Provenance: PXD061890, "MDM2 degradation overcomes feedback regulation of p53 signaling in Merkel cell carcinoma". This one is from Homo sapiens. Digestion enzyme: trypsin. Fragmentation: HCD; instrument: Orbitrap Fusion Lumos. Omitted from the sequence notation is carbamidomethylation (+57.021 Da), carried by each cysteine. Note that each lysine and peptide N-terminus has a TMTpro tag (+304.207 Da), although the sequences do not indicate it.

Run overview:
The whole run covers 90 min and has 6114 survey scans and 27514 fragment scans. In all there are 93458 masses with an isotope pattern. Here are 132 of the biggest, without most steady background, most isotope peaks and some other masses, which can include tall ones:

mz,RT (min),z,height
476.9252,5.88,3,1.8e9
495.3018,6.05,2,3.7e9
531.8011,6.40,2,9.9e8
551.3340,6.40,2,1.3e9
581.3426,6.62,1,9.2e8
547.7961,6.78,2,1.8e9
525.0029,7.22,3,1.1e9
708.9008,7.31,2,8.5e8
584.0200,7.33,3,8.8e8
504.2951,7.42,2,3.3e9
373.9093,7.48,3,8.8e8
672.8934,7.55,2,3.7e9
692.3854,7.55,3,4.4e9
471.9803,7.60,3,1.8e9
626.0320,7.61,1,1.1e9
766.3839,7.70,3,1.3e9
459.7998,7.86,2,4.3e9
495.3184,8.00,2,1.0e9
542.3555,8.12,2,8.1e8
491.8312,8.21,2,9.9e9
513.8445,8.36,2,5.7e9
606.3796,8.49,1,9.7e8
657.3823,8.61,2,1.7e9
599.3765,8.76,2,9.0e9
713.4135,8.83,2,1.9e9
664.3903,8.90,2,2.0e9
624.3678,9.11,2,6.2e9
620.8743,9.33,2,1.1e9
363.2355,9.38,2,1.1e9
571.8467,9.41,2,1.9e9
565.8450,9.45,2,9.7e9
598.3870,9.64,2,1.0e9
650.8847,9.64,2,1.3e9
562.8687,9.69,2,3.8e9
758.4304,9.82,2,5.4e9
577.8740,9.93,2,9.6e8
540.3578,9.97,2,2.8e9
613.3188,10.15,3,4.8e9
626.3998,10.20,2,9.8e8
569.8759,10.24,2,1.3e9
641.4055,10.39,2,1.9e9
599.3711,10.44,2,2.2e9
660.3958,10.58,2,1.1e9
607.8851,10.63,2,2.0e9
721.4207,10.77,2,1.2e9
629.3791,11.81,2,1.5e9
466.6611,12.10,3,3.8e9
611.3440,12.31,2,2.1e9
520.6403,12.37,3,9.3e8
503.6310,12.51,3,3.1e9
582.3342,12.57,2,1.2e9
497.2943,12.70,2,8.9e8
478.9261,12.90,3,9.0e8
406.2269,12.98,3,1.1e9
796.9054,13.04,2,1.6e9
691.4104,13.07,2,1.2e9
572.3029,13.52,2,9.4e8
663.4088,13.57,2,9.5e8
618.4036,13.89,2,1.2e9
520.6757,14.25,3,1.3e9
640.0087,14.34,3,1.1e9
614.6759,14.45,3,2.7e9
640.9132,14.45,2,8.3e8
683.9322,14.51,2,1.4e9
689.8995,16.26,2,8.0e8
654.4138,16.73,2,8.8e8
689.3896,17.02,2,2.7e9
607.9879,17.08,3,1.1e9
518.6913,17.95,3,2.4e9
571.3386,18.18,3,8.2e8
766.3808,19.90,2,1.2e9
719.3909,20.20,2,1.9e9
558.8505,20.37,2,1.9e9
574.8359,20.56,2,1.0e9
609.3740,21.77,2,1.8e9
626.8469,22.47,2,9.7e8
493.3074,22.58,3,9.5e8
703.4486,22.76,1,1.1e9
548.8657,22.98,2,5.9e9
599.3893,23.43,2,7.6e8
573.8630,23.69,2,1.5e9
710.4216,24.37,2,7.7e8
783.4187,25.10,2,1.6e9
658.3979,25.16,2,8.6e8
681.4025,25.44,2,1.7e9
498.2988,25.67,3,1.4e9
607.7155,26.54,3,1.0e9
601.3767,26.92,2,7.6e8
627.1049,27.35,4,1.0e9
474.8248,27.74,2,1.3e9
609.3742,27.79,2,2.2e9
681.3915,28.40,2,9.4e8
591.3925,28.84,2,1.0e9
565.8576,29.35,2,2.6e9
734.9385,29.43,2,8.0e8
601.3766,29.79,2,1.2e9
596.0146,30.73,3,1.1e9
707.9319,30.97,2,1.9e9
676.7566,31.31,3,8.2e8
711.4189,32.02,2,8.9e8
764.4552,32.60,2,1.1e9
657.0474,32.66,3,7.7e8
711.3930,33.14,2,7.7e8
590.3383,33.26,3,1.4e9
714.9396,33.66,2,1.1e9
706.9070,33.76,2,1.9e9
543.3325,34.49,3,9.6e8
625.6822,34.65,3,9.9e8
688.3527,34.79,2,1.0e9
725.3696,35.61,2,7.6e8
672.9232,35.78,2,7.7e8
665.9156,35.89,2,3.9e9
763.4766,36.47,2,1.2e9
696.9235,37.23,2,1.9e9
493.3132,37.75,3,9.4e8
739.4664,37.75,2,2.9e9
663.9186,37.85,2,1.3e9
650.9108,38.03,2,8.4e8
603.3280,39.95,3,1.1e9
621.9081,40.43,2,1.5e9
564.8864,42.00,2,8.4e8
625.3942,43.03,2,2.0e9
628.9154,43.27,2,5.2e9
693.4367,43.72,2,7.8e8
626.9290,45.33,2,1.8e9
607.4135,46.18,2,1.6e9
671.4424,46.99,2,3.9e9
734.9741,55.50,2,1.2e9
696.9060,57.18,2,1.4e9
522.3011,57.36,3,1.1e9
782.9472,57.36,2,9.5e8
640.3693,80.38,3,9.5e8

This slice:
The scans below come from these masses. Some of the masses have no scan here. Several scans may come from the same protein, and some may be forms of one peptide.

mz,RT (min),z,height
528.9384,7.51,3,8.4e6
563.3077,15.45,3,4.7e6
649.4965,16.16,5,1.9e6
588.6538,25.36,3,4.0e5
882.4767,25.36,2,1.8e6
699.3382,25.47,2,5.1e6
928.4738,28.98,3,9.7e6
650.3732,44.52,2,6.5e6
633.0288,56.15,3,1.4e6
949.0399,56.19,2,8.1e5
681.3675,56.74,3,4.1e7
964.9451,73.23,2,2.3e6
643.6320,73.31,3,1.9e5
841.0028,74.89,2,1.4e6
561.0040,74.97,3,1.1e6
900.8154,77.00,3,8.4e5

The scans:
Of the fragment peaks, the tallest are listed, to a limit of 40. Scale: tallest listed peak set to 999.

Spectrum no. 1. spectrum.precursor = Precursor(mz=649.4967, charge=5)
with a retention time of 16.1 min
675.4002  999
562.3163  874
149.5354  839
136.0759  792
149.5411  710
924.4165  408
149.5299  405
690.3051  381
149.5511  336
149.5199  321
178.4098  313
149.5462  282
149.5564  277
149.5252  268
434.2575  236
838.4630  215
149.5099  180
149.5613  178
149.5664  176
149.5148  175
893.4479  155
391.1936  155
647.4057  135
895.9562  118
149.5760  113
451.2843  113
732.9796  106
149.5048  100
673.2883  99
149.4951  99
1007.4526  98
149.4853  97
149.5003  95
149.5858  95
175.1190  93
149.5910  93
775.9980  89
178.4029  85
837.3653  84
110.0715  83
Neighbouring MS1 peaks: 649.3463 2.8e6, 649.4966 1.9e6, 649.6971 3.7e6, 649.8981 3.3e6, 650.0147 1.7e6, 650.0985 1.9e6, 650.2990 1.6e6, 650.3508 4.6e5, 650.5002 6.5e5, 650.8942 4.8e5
Possible identities:
#1 EQLYQQAM(ox)EEAAWHHM(ox)PHPSDSER | 0.90
From: CCR4-NOT transcription complex subunit 3 (CNOT3, O75175)
Fragment assignments:
675.4002  999 [b3]
562.3163  874 [b2]
149.5354  839 [unknown]
136.0759  792 [immonium Y]
149.5411  710 [unknown]
924.4165  408 [y8]
149.5299  405 [unknown]
690.3051  381 [y6]
149.5511  336 [unknown]
149.5199  321 [unknown]
178.4098  313 [unknown]
149.5462  282 [unknown]
149.5564  277 [unknown]
149.5252  268 [unknown]
434.2575  236 [b1]
838.4630  215 [b4]
149.5099  180 [unknown]
149.5613  178 [unknown]
149.5664  176 [unknown]
149.5148  175 [unknown]
893.4479  155 [unknown]
391.1936  155 [y3]
647.4057  135 [a3]
895.9562  118 [unknown]
149.5760  113 [unknown]
451.2843  113 [unknown]
732.9796  106 [unknown]
149.5048  100 [unknown]
673.2883  99 [y11++]
149.4951  99 [unknown]
1007.4526  98 [y9-CH4SO]
149.4853  97 [unknown]
149.5003  95 [unknown]
149.5858  95 [unknown]
175.1190  93 [y1]
149.5910  93 [unknown]
775.9980  89 [unknown]
178.4029  85 [unknown]
837.3653  84 [y14++]
110.0715  83 [immonium H]

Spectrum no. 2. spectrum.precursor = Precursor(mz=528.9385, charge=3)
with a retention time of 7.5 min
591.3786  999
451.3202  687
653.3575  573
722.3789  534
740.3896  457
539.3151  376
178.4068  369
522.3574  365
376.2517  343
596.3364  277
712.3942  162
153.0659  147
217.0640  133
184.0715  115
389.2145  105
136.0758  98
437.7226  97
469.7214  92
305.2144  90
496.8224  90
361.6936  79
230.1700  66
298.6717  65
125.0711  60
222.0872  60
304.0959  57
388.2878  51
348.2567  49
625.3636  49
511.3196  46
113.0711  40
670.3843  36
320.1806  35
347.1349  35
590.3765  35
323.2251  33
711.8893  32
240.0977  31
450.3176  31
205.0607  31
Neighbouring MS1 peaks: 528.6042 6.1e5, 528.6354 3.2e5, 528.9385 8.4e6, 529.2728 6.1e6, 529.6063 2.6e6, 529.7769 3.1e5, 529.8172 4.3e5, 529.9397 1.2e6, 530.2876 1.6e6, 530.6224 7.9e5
Possible identities: not identified

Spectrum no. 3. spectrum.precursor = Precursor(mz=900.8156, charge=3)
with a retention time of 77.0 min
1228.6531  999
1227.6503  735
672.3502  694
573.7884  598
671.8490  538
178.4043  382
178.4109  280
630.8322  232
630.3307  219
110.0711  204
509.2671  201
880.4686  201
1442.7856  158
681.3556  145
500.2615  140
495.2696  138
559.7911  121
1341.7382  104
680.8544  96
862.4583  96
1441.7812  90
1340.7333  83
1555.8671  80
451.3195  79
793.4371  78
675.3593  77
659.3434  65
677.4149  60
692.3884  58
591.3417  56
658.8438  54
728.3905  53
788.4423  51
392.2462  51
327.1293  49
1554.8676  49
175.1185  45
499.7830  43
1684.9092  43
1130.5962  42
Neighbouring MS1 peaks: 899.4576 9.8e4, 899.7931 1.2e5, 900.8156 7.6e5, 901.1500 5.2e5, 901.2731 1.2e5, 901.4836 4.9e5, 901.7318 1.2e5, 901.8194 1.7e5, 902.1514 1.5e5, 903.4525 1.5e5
Possible identities:
#1 SAQTTSHELTIPNDLIGCIIGR | 0.99
From: Poly(rC)-binding protein 2 (PCBP2, Q15366)
Fragment assignments:
1228.6531  999 [y11 isotope]
1227.6503  735 [y11]
672.3502  694 [b10-H2O++ isotope]
573.7884  598 [b8++]
671.8490  538 [b10-H2O++]
178.4043  382 [unknown]
178.4109  280 [unknown]
630.8322  232 [b9++ isotope]
630.3307  219 [b9++]
110.0711  204 [immonium H]
509.2671  201 [b7++]
880.4686  201 [b6]
1442.7856  158 [unknown]
681.3556  145 [b10++ isotope]
500.2615  140 [b7-H2O++]
495.2696  138 [unknown]
559.7911  121 [unknown]
1341.7382  104 [y12 isotope]
680.8544  96 [b10++]
862.4583  96 [b6-H2O]
1441.7812  90 [y13]
1340.7333  83 [y12]
1555.8671  80 [y14 isotope]
451.3195  79 [unknown]
793.4371  78 [b5]
675.3593  77 [y6]
659.3434  65 [unknown]
677.4149  60 [unknown]
692.3884  58 [b4]
591.3417  56 [b3]
658.8438  54 [unknown]
728.3905  53 [b11-H2O++]
788.4423  51 [y7]
392.2462  51 [b1]
327.1293  49 [PND internal]
1554.8676  49 [y14]
175.1185  45 [y1]
499.7830  43 [unknown]
1684.9092  43 [unknown]
1130.5962  42 [y10]

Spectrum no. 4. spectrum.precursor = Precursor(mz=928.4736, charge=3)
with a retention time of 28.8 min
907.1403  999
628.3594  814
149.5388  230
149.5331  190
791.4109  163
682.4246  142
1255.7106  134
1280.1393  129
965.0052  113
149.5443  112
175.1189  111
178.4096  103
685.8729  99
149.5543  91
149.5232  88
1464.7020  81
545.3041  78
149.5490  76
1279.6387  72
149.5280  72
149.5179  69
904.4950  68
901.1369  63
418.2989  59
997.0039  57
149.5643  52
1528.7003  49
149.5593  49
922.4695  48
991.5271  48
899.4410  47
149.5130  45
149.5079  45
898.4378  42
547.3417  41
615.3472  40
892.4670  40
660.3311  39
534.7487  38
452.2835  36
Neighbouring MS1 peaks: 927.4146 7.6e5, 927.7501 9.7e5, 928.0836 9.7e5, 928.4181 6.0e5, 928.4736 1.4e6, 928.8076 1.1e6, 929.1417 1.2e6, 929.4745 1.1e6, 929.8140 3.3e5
Possible identities:
#1 LEEDISSSM(ox)TN(deam)STAASRPPVTLR | 0.90
From: Poly(rC)-binding protein 2 (PCBP2, Q15366)
Fragment assignments:
907.1403  999 [prec-CH4SO+++]
628.3594  814 [y12++]
149.5388  230 [unknown]
149.5331  190 [unknown]
791.4109  163 [b4]
682.4246  142 [y6]
1255.7106  134 [y12]
1280.1393  129 [unknown]
965.0052  113 [y19-CH4SO++]
149.5443  112 [unknown]
175.1189  111 [y1]
178.4096  103 [unknown]
685.8729  99 [y13++]
149.5543  91 [unknown]
149.5232  88 [unknown]
1464.7020  81 [b11-CH4SO]
545.3041  78 [unknown]
149.5490  76 [unknown]
1279.6387  72 [unknown]
149.5280  72 [unknown]
149.5179  69 [unknown]
904.4950  68 [b5]
901.1369  63 [unknown]
418.2989  59 [b1]
997.0039  57 [y19++]
149.5643  52 [unknown]
1528.7003  49 [b11]
149.5593  49 [unknown]
922.4695  48 [prec-H2O+++]
991.5271  48 [b6]
899.4410  47 [unknown]
149.5130  45 [unknown]
149.5079  45 [unknown]
898.4378  42 [unknown]
547.3417  41 [b2]
615.3472  40 [unknown]
892.4670  40 [unknown]
660.3311  39 [unknown]
534.7487  38 [unknown]
452.2835  36 [unknown]

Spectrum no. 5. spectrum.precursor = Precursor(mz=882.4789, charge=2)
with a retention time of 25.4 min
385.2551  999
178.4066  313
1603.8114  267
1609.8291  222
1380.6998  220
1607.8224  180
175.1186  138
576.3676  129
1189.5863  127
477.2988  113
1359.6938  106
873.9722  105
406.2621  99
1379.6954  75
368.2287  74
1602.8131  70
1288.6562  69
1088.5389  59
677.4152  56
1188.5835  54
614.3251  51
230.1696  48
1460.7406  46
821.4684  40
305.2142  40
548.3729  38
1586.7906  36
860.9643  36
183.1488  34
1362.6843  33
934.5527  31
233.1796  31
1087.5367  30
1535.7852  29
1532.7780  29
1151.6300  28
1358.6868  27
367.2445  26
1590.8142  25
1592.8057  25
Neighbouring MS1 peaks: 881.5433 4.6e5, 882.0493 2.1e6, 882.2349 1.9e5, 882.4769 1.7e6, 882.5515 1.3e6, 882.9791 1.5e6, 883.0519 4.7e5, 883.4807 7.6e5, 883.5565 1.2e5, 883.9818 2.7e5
Possible identities:
#1 TAVTGSLSENDPLR | 0.99
From: Neuroguidin (NGDN, Q8NEJ9)
Fragment assignments:
385.2551  999 [y3]
178.4066  313 [unknown]
1603.8114  267 [unknown]
1609.8291  222 [unknown]
1380.6998  220 [unknown]
1607.8224  180 [unknown]
175.1186  138 [y1]
576.3676  129 [b3]
1189.5863  127 [unknown]
477.2988  113 [b2]
1359.6938  106 [unknown]
873.9722  105 [unknown]
406.2621  99 [b1]
1379.6954  75 [b11]
368.2287  74 [y3-NH3]
1602.8131  70 [unknown]
1288.6562  69 [unknown]
1088.5389  59 [unknown]
677.4152  56 [b4]
1188.5835  54 [y11]
614.3251  51 [y5]
230.1696  48 [unknown]
1460.7406  46 [unknown]
821.4684  40 [b6]
305.2142  40 [whole tag]
548.3729  38 [a3]
1586.7906  36 [unknown]
860.9643  36 [unknown]
183.1488  34 [unknown]
1362.6843  33 [unknown]
934.5527  31 [b7]
233.1796  31 [unknown]
1087.5367  30 [y10]
1535.7852  29 [unknown]
1532.7780  29 [unknown]
1151.6300  28 [unknown]
1358.6868  27 [y13]
367.2445  26 [y3-H2O]
1590.8142  25 [unknown]
1592.8057  25 [unknown]

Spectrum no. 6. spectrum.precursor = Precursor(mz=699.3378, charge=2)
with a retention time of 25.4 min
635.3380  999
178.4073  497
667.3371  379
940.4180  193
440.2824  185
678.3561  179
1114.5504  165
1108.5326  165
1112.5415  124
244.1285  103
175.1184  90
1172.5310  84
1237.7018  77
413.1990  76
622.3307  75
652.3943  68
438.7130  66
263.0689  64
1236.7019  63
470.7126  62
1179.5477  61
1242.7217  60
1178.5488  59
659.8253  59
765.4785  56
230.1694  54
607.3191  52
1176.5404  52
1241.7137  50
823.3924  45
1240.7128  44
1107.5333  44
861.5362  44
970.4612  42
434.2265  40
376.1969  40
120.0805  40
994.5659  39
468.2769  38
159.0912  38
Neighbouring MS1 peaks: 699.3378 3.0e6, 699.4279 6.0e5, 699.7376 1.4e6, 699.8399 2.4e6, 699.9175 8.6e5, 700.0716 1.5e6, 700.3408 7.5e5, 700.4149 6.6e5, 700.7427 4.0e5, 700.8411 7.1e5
Possible identities:
#1 YM(ox)M(ox)WFQR | 0.90
From: CCR4-NOT transcription complex subunit 3 (CNOT3, O75175)
Fragment assignments:
635.3380  999 [unknown]
178.4073  497 [unknown]
667.3371  379 [prec-CH4SO++]
940.4180  193 [unknown]
440.2824  185 [a1]
678.3561  179 [unknown]
1114.5504  165 [unknown]
1108.5326  165 [unknown]
1112.5415  124 [unknown]
244.1285  103 [unknown]
175.1184  90 [y1]
1172.5310  84 [unknown]
1237.7018  77 [unknown]
413.1990  76 [unknown]
622.3307  75 [unknown]
652.3943  68 [unknown]
438.7130  66 [unknown]
263.0689  64 [unknown]
1236.7019  63 [unknown]
470.7126  62 [unknown]
1179.5477  61 [unknown]
1242.7217  60 [unknown]
1178.5488  59 [unknown]
659.8253  59 [unknown]
765.4785  56 [unknown]
230.1694  54 [unknown]
607.3191  52 [unknown]
1176.5404  52 [unknown]
1241.7137  50 [unknown]
823.3924  45 [unknown]
1240.7128  44 [unknown]
1107.5333  44 [unknown]
861.5362  44 [unknown]
970.4612  42 [unknown]
434.2265  40 [unknown]
376.1969  40 [unknown]
120.0805  40 [immonium F]
994.5659  39 [unknown]
468.2769  38 [b1]
159.0912  38 [immonium W]

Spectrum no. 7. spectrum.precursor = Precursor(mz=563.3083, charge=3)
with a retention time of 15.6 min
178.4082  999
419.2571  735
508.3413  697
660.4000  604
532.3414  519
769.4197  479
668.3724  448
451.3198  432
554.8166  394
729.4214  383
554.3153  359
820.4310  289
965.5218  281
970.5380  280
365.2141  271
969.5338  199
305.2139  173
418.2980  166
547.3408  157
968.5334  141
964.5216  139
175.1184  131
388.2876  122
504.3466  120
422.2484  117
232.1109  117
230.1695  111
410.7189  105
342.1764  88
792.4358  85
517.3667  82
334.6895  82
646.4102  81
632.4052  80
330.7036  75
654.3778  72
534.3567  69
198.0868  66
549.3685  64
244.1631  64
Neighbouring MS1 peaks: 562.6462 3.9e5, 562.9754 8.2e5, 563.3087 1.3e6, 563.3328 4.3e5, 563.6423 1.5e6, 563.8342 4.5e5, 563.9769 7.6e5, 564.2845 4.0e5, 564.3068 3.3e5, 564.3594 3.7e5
Possible identities:
#1 NIQCVTCGK | 0.99
From: Zinc finger and BTB domain-containing protein 47 (ZBTB47, Q9UFB7)
Fragment assignments:
178.4082  999 [unknown]
419.2571  735 [b1]
508.3413  697 [y2]
660.4000  604 [b3]
532.3414  519 [b2]
769.4197  479 [y4]
668.3724  448 [y3]
451.3198  432 [y1]
554.8166  394 [unknown]
729.4214  383 [unknown]
554.3153  359 [unknown]
820.4310  289 [b4]
965.5218  281 [unknown]
970.5380  280 [unknown]
365.2141  271 [unknown]
969.5338  199 [unknown]
305.2139  173 [whole tag]
418.2980  166 [unknown]
547.3408  157 [unknown]
968.5334  141 [unknown]
964.5216  139 [unknown]
175.1184  131 [unknown]
388.2876  122 [unknown]
504.3466  120 [a2]
422.2484  117 [unknown]
232.1109  117 [unknown]
230.1695  111 [unknown]
410.7189  105 [unknown]
342.1764  88 [unknown]
792.4358  85 [a4]
517.3667  82 [unknown]
334.6895  82 [y3++]
646.4102  81 [unknown]
632.4052  80 [a3]
330.7036  75 [unknown]
654.3778  72 [unknown]
534.3567  69 [unknown]
198.0868  66 [unknown]
549.3685  64 [unknown]
244.1631  64 [unknown]

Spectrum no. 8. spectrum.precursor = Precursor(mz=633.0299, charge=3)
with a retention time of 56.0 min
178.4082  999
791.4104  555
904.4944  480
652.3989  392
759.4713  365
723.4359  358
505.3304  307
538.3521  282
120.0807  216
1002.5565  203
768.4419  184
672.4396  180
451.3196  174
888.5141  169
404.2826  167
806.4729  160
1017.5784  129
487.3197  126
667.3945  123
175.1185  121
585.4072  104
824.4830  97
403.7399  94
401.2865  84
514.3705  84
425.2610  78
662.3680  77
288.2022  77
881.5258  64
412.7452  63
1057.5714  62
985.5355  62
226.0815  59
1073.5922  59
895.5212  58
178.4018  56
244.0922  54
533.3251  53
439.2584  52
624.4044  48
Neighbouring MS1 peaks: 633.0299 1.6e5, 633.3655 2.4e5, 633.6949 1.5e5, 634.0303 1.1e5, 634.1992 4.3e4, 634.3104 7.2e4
Possible identities:
#1 VTFATANESSALLIR | 0.99
From: PX domain-containing protein kinase-like protein (PXK, Q7Z7A4)
Fragment assignments:
178.4082  999 [unknown]
791.4104  555 [unknown]
904.4944  480 [unknown]
652.3989  392 [b3]
759.4713  365 [y7]
723.4359  358 [b4]
505.3304  307 [b2]
538.3521  282 [unknown]
120.0807  216 [immonium F]
1002.5565  203 [y9]
768.4419  184 [unknown]
672.4396  180 [y6]
451.3196  174 [unknown]
888.5141  169 [y8]
404.2826  167 [b1]
806.4729  160 [b5-H2O]
1017.5784  129 [unknown]
487.3197  126 [b2-H2O]
667.3945  123 [unknown]
175.1185  121 [y1]
585.4072  104 [y5]
824.4830  97 [b5]
403.7399  94 [unknown]
401.2865  84 [y3]
514.3705  84 [y4]
425.2610  78 [unknown]
662.3680  77 [unknown]
288.2022  77 [y2]
881.5258  64 [unknown]
412.7452  63 [unknown]
1057.5714  62 [unknown]
985.5355  62 [y9-NH3]
226.0815  59 [NE-H2O internal]
1073.5922  59 [y10]
895.5212  58 [b6]
178.4018  56 [unknown]
244.0922  54 [NE internal]
533.3251  53 [unknown]
439.2584  52 [unknown]
624.4044  48 [a3]
Apparently also in the isolation window: EVEELILTESK (3+, m/z 633.37): y1 at 451.3196; b2 at 533.3251; y2 at 538.3521; b3 at 662.3680; y3 at 667.3945; y4 at 768.4419; b4 at 791.4104; y5 at 881.5258; b5 at 904.4944; b6 at 1017.5784

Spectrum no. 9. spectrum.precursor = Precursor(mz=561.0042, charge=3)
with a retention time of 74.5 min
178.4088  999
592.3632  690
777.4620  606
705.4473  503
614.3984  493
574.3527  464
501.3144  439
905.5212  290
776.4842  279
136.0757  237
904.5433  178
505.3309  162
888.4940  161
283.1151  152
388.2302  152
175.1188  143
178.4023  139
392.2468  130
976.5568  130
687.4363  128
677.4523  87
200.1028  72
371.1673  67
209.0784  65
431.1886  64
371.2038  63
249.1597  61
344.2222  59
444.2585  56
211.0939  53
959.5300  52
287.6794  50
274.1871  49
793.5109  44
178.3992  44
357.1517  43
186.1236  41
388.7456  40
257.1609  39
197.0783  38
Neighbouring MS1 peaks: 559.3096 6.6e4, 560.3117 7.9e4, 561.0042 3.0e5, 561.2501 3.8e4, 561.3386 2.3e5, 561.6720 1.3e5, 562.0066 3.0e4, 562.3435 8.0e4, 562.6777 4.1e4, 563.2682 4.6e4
Possible identities:
#1 SISLAQYLINVR | 0.99
From: Poly(rC)-binding protein 2 (PCBP2, Q15366)
Fragment assignments:
178.4088  999 [unknown]
592.3632  690 [b3]
777.4620  606 [y6]
705.4473  503 [b4]
614.3984  493 [y5]
574.3527  464 [b3-H2O]
501.3144  439 [y4]
905.5212  290 [y7]
776.4842  279 [b5]
136.0757  237 [immonium Y]
904.5433  178 [b6]
505.3309  162 [b2]
888.4940  161 [y7-NH3]
283.1151  152 [unknown]
388.2302  152 [y3]
175.1188  143 [y1]
178.4023  139 [unknown]
392.2468  130 [b1]
976.5568  130 [y8]
687.4363  128 [b4-H2O]
677.4523  87 [a4]
200.1028  72 [AQ internal]
371.1673  67 [unknown]
209.0784  65 [unknown]
431.1886  64 [unknown]
371.2038  63 [y3-NH3]
249.1597  61 [unknown]
344.2222  59 [unknown]
444.2585  56 [unknown]
211.0939  53 [unknown]
959.5300  52 [y8-NH3]
287.6794  50 [unknown]
274.1871  49 [y2]
793.5109  44 [unknown]
178.3992  44 [unknown]
357.1517  43 [unknown]
186.1236  41 [unknown]
388.7456  40 [unknown]
257.1609  39 [y2-NH3]
197.0783  38 [unknown]

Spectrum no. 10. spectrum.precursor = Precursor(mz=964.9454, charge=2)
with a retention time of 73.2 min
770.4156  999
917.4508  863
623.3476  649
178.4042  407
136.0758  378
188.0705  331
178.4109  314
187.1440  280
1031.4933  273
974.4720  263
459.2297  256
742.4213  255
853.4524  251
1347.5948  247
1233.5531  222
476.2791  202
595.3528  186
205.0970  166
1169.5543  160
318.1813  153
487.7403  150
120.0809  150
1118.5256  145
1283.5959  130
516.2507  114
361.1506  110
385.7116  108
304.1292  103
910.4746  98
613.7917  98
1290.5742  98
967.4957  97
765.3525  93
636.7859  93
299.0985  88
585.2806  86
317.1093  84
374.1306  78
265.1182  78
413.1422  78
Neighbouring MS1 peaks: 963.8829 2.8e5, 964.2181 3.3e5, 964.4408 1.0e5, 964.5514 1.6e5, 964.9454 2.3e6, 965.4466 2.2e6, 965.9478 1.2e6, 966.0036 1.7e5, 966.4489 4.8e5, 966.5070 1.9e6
Possible identities:
#1 GNFFM(ox)GGSDGGYTIW | 0.99
From: DAZ-associated protein 2 (DAZAP2, Q15038)
Fragment assignments:
770.4156  999 [b4]
917.4508  863 [b5]
623.3476  649 [b3]
178.4042  407 [unknown]
136.0758  378 [immonium Y]
188.0705  331 [unknown]
178.4109  314 [unknown]
187.1440  280 [unknown]
1031.4933  273 [b7]
974.4720  263 [b6]
459.2297  256 [unknown]
742.4213  255 [a4]
853.4524  251 [b5-CH4SO]
1347.5948  247 [b11]
1233.5531  222 [b9]
476.2791  202 [b2]
595.3528  186 [a3]
205.0970  166 [y1]
1169.5543  160 [b9-CH4SO]
318.1813  153 [y2]
487.7403  150 [unknown]
120.0809  150 [immonium F]
1118.5256  145 [b8]
1283.5959  130 [b11-CH4SO]
516.2507  114 [unknown]
361.1506  110 [unknown]
385.7116  108 [unknown]
304.1292  103 [unknown]
910.4746  98 [b6-CH4SO]
613.7917  98 [unknown]
1290.5742  98 [b10]
967.4957  97 [b7-CH4SO]
765.3525  93 [unknown]
636.7859  93 [unknown]
299.0985  88 [unknown]
585.2806  86 [unknown]
317.1093  84 [GGSD internal]
374.1306  78 [unknown]
265.1182  78 [YT internal]
413.1422  78 [unknown]

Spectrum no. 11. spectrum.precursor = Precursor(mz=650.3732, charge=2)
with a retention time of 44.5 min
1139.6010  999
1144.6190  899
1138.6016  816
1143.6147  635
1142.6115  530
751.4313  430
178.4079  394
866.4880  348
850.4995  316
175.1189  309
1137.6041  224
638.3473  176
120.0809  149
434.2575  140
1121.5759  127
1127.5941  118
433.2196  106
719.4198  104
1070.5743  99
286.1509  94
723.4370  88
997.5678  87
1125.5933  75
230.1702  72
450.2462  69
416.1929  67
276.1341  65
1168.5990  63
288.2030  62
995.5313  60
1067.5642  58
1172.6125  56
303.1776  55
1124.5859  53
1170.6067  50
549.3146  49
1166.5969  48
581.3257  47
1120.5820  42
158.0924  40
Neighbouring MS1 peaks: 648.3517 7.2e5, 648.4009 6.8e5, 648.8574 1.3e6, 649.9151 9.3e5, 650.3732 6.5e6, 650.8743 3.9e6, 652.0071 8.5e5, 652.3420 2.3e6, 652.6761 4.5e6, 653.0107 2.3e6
Possible identities:
#1 EFGLVFQR | 0.99
From: General transcription factor IIH subunit 4 (GTF2H4, Q92759)
Fragment assignments:
1139.6010  999 [unknown]
1144.6190  899 [unknown]
1138.6016  816 [unknown]
1143.6147  635 [unknown]
1142.6115  530 [unknown]
751.4313  430 [b4]
178.4079  394 [unknown]
866.4880  348 [y7]
850.4995  316 [b5]
175.1189  309 [y1]
1137.6041  224 [unknown]
638.3473  176 [b3]
120.0809  149 [immonium F]
434.2575  140 [b1]
1121.5759  127 [unknown]
1127.5941  118 [unknown]
433.2196  106 [y3-NH3]
719.4198  104 [y6]
1070.5743  99 [unknown]
286.1509  94 [y2-NH3]
723.4370  88 [a4]
997.5678  87 [b6]
1125.5933  75 [unknown]
230.1702  72 [unknown]
450.2462  69 [y3]
416.1929  67 [unknown]
276.1341  65 [unknown]
1168.5990  63 [unknown]
288.2030  62 [unknown]
995.5313  60 [unknown]
1067.5642  58 [unknown]
1172.6125  56 [unknown]
303.1776  55 [y2]
1124.5859  53 [unknown]
1170.6067  50 [unknown]
549.3146  49 [y4]
1166.5969  48 [unknown]
581.3257  47 [b2]
1120.5820  42 [unknown]
158.0924  40 [y1-NH3]

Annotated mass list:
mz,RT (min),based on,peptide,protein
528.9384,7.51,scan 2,unlabelled,-
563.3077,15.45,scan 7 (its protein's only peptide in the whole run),NIQCVTCGK,ZBTB47 (rests on one peptide)
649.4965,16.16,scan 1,EQLYQQAM(ox)EEAAWHHM(ox)PHPSDSER,CNOT3
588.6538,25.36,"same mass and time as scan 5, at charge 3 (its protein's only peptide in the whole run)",TAVTGSLSENDPLR,NGDN (rests on one peptide)
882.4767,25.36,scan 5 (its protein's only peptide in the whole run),TAVTGSLSENDPLR,NGDN (rests on one peptide)
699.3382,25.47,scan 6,YM(ox)M(ox)WFQR,CNOT3
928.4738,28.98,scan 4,LEEDISSSM(ox)TN(deam)STAASRPPVTLR,PCBP2
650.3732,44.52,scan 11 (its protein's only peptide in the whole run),EFGLVFQR,GTF2H4 (rests on one peptide)
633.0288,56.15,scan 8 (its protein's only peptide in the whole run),VTFATANESSALLIR,PXK (rests on one peptide)
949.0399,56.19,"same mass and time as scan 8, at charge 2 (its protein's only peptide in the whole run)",VTFATANESSALLIR,PXK (rests on one peptide)
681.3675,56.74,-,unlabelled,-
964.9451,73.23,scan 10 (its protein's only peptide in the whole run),GNFFM(ox)GGSDGGYTIW,DAZAP2 (rests on one peptide)
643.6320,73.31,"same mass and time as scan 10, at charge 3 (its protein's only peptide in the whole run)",GNFFM(ox)GGSDGGYTIW,DAZAP2 (rests on one peptide)
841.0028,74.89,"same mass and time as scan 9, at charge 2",SISLAQYLINVR,PCBP2
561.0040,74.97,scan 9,SISLAQYLINVR,PCBP2
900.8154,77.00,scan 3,SAQTTSHELTIPNDLIGCIIGR,PCBP2

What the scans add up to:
- Scans 1 and 6: 2 peptides of CCR4-NOT transcription complex subunit 3 (CNOT3, O75175). These scans cover residues 610-633 and 702-708 of its 753 residues.
- Scans 3, 4 and 9: 3 peptides of Poly(rC)-binding protein 2 (PCBP2, Q15366). These scans cover residues 79-101, 284-305 and 343-354 of its 365 residues.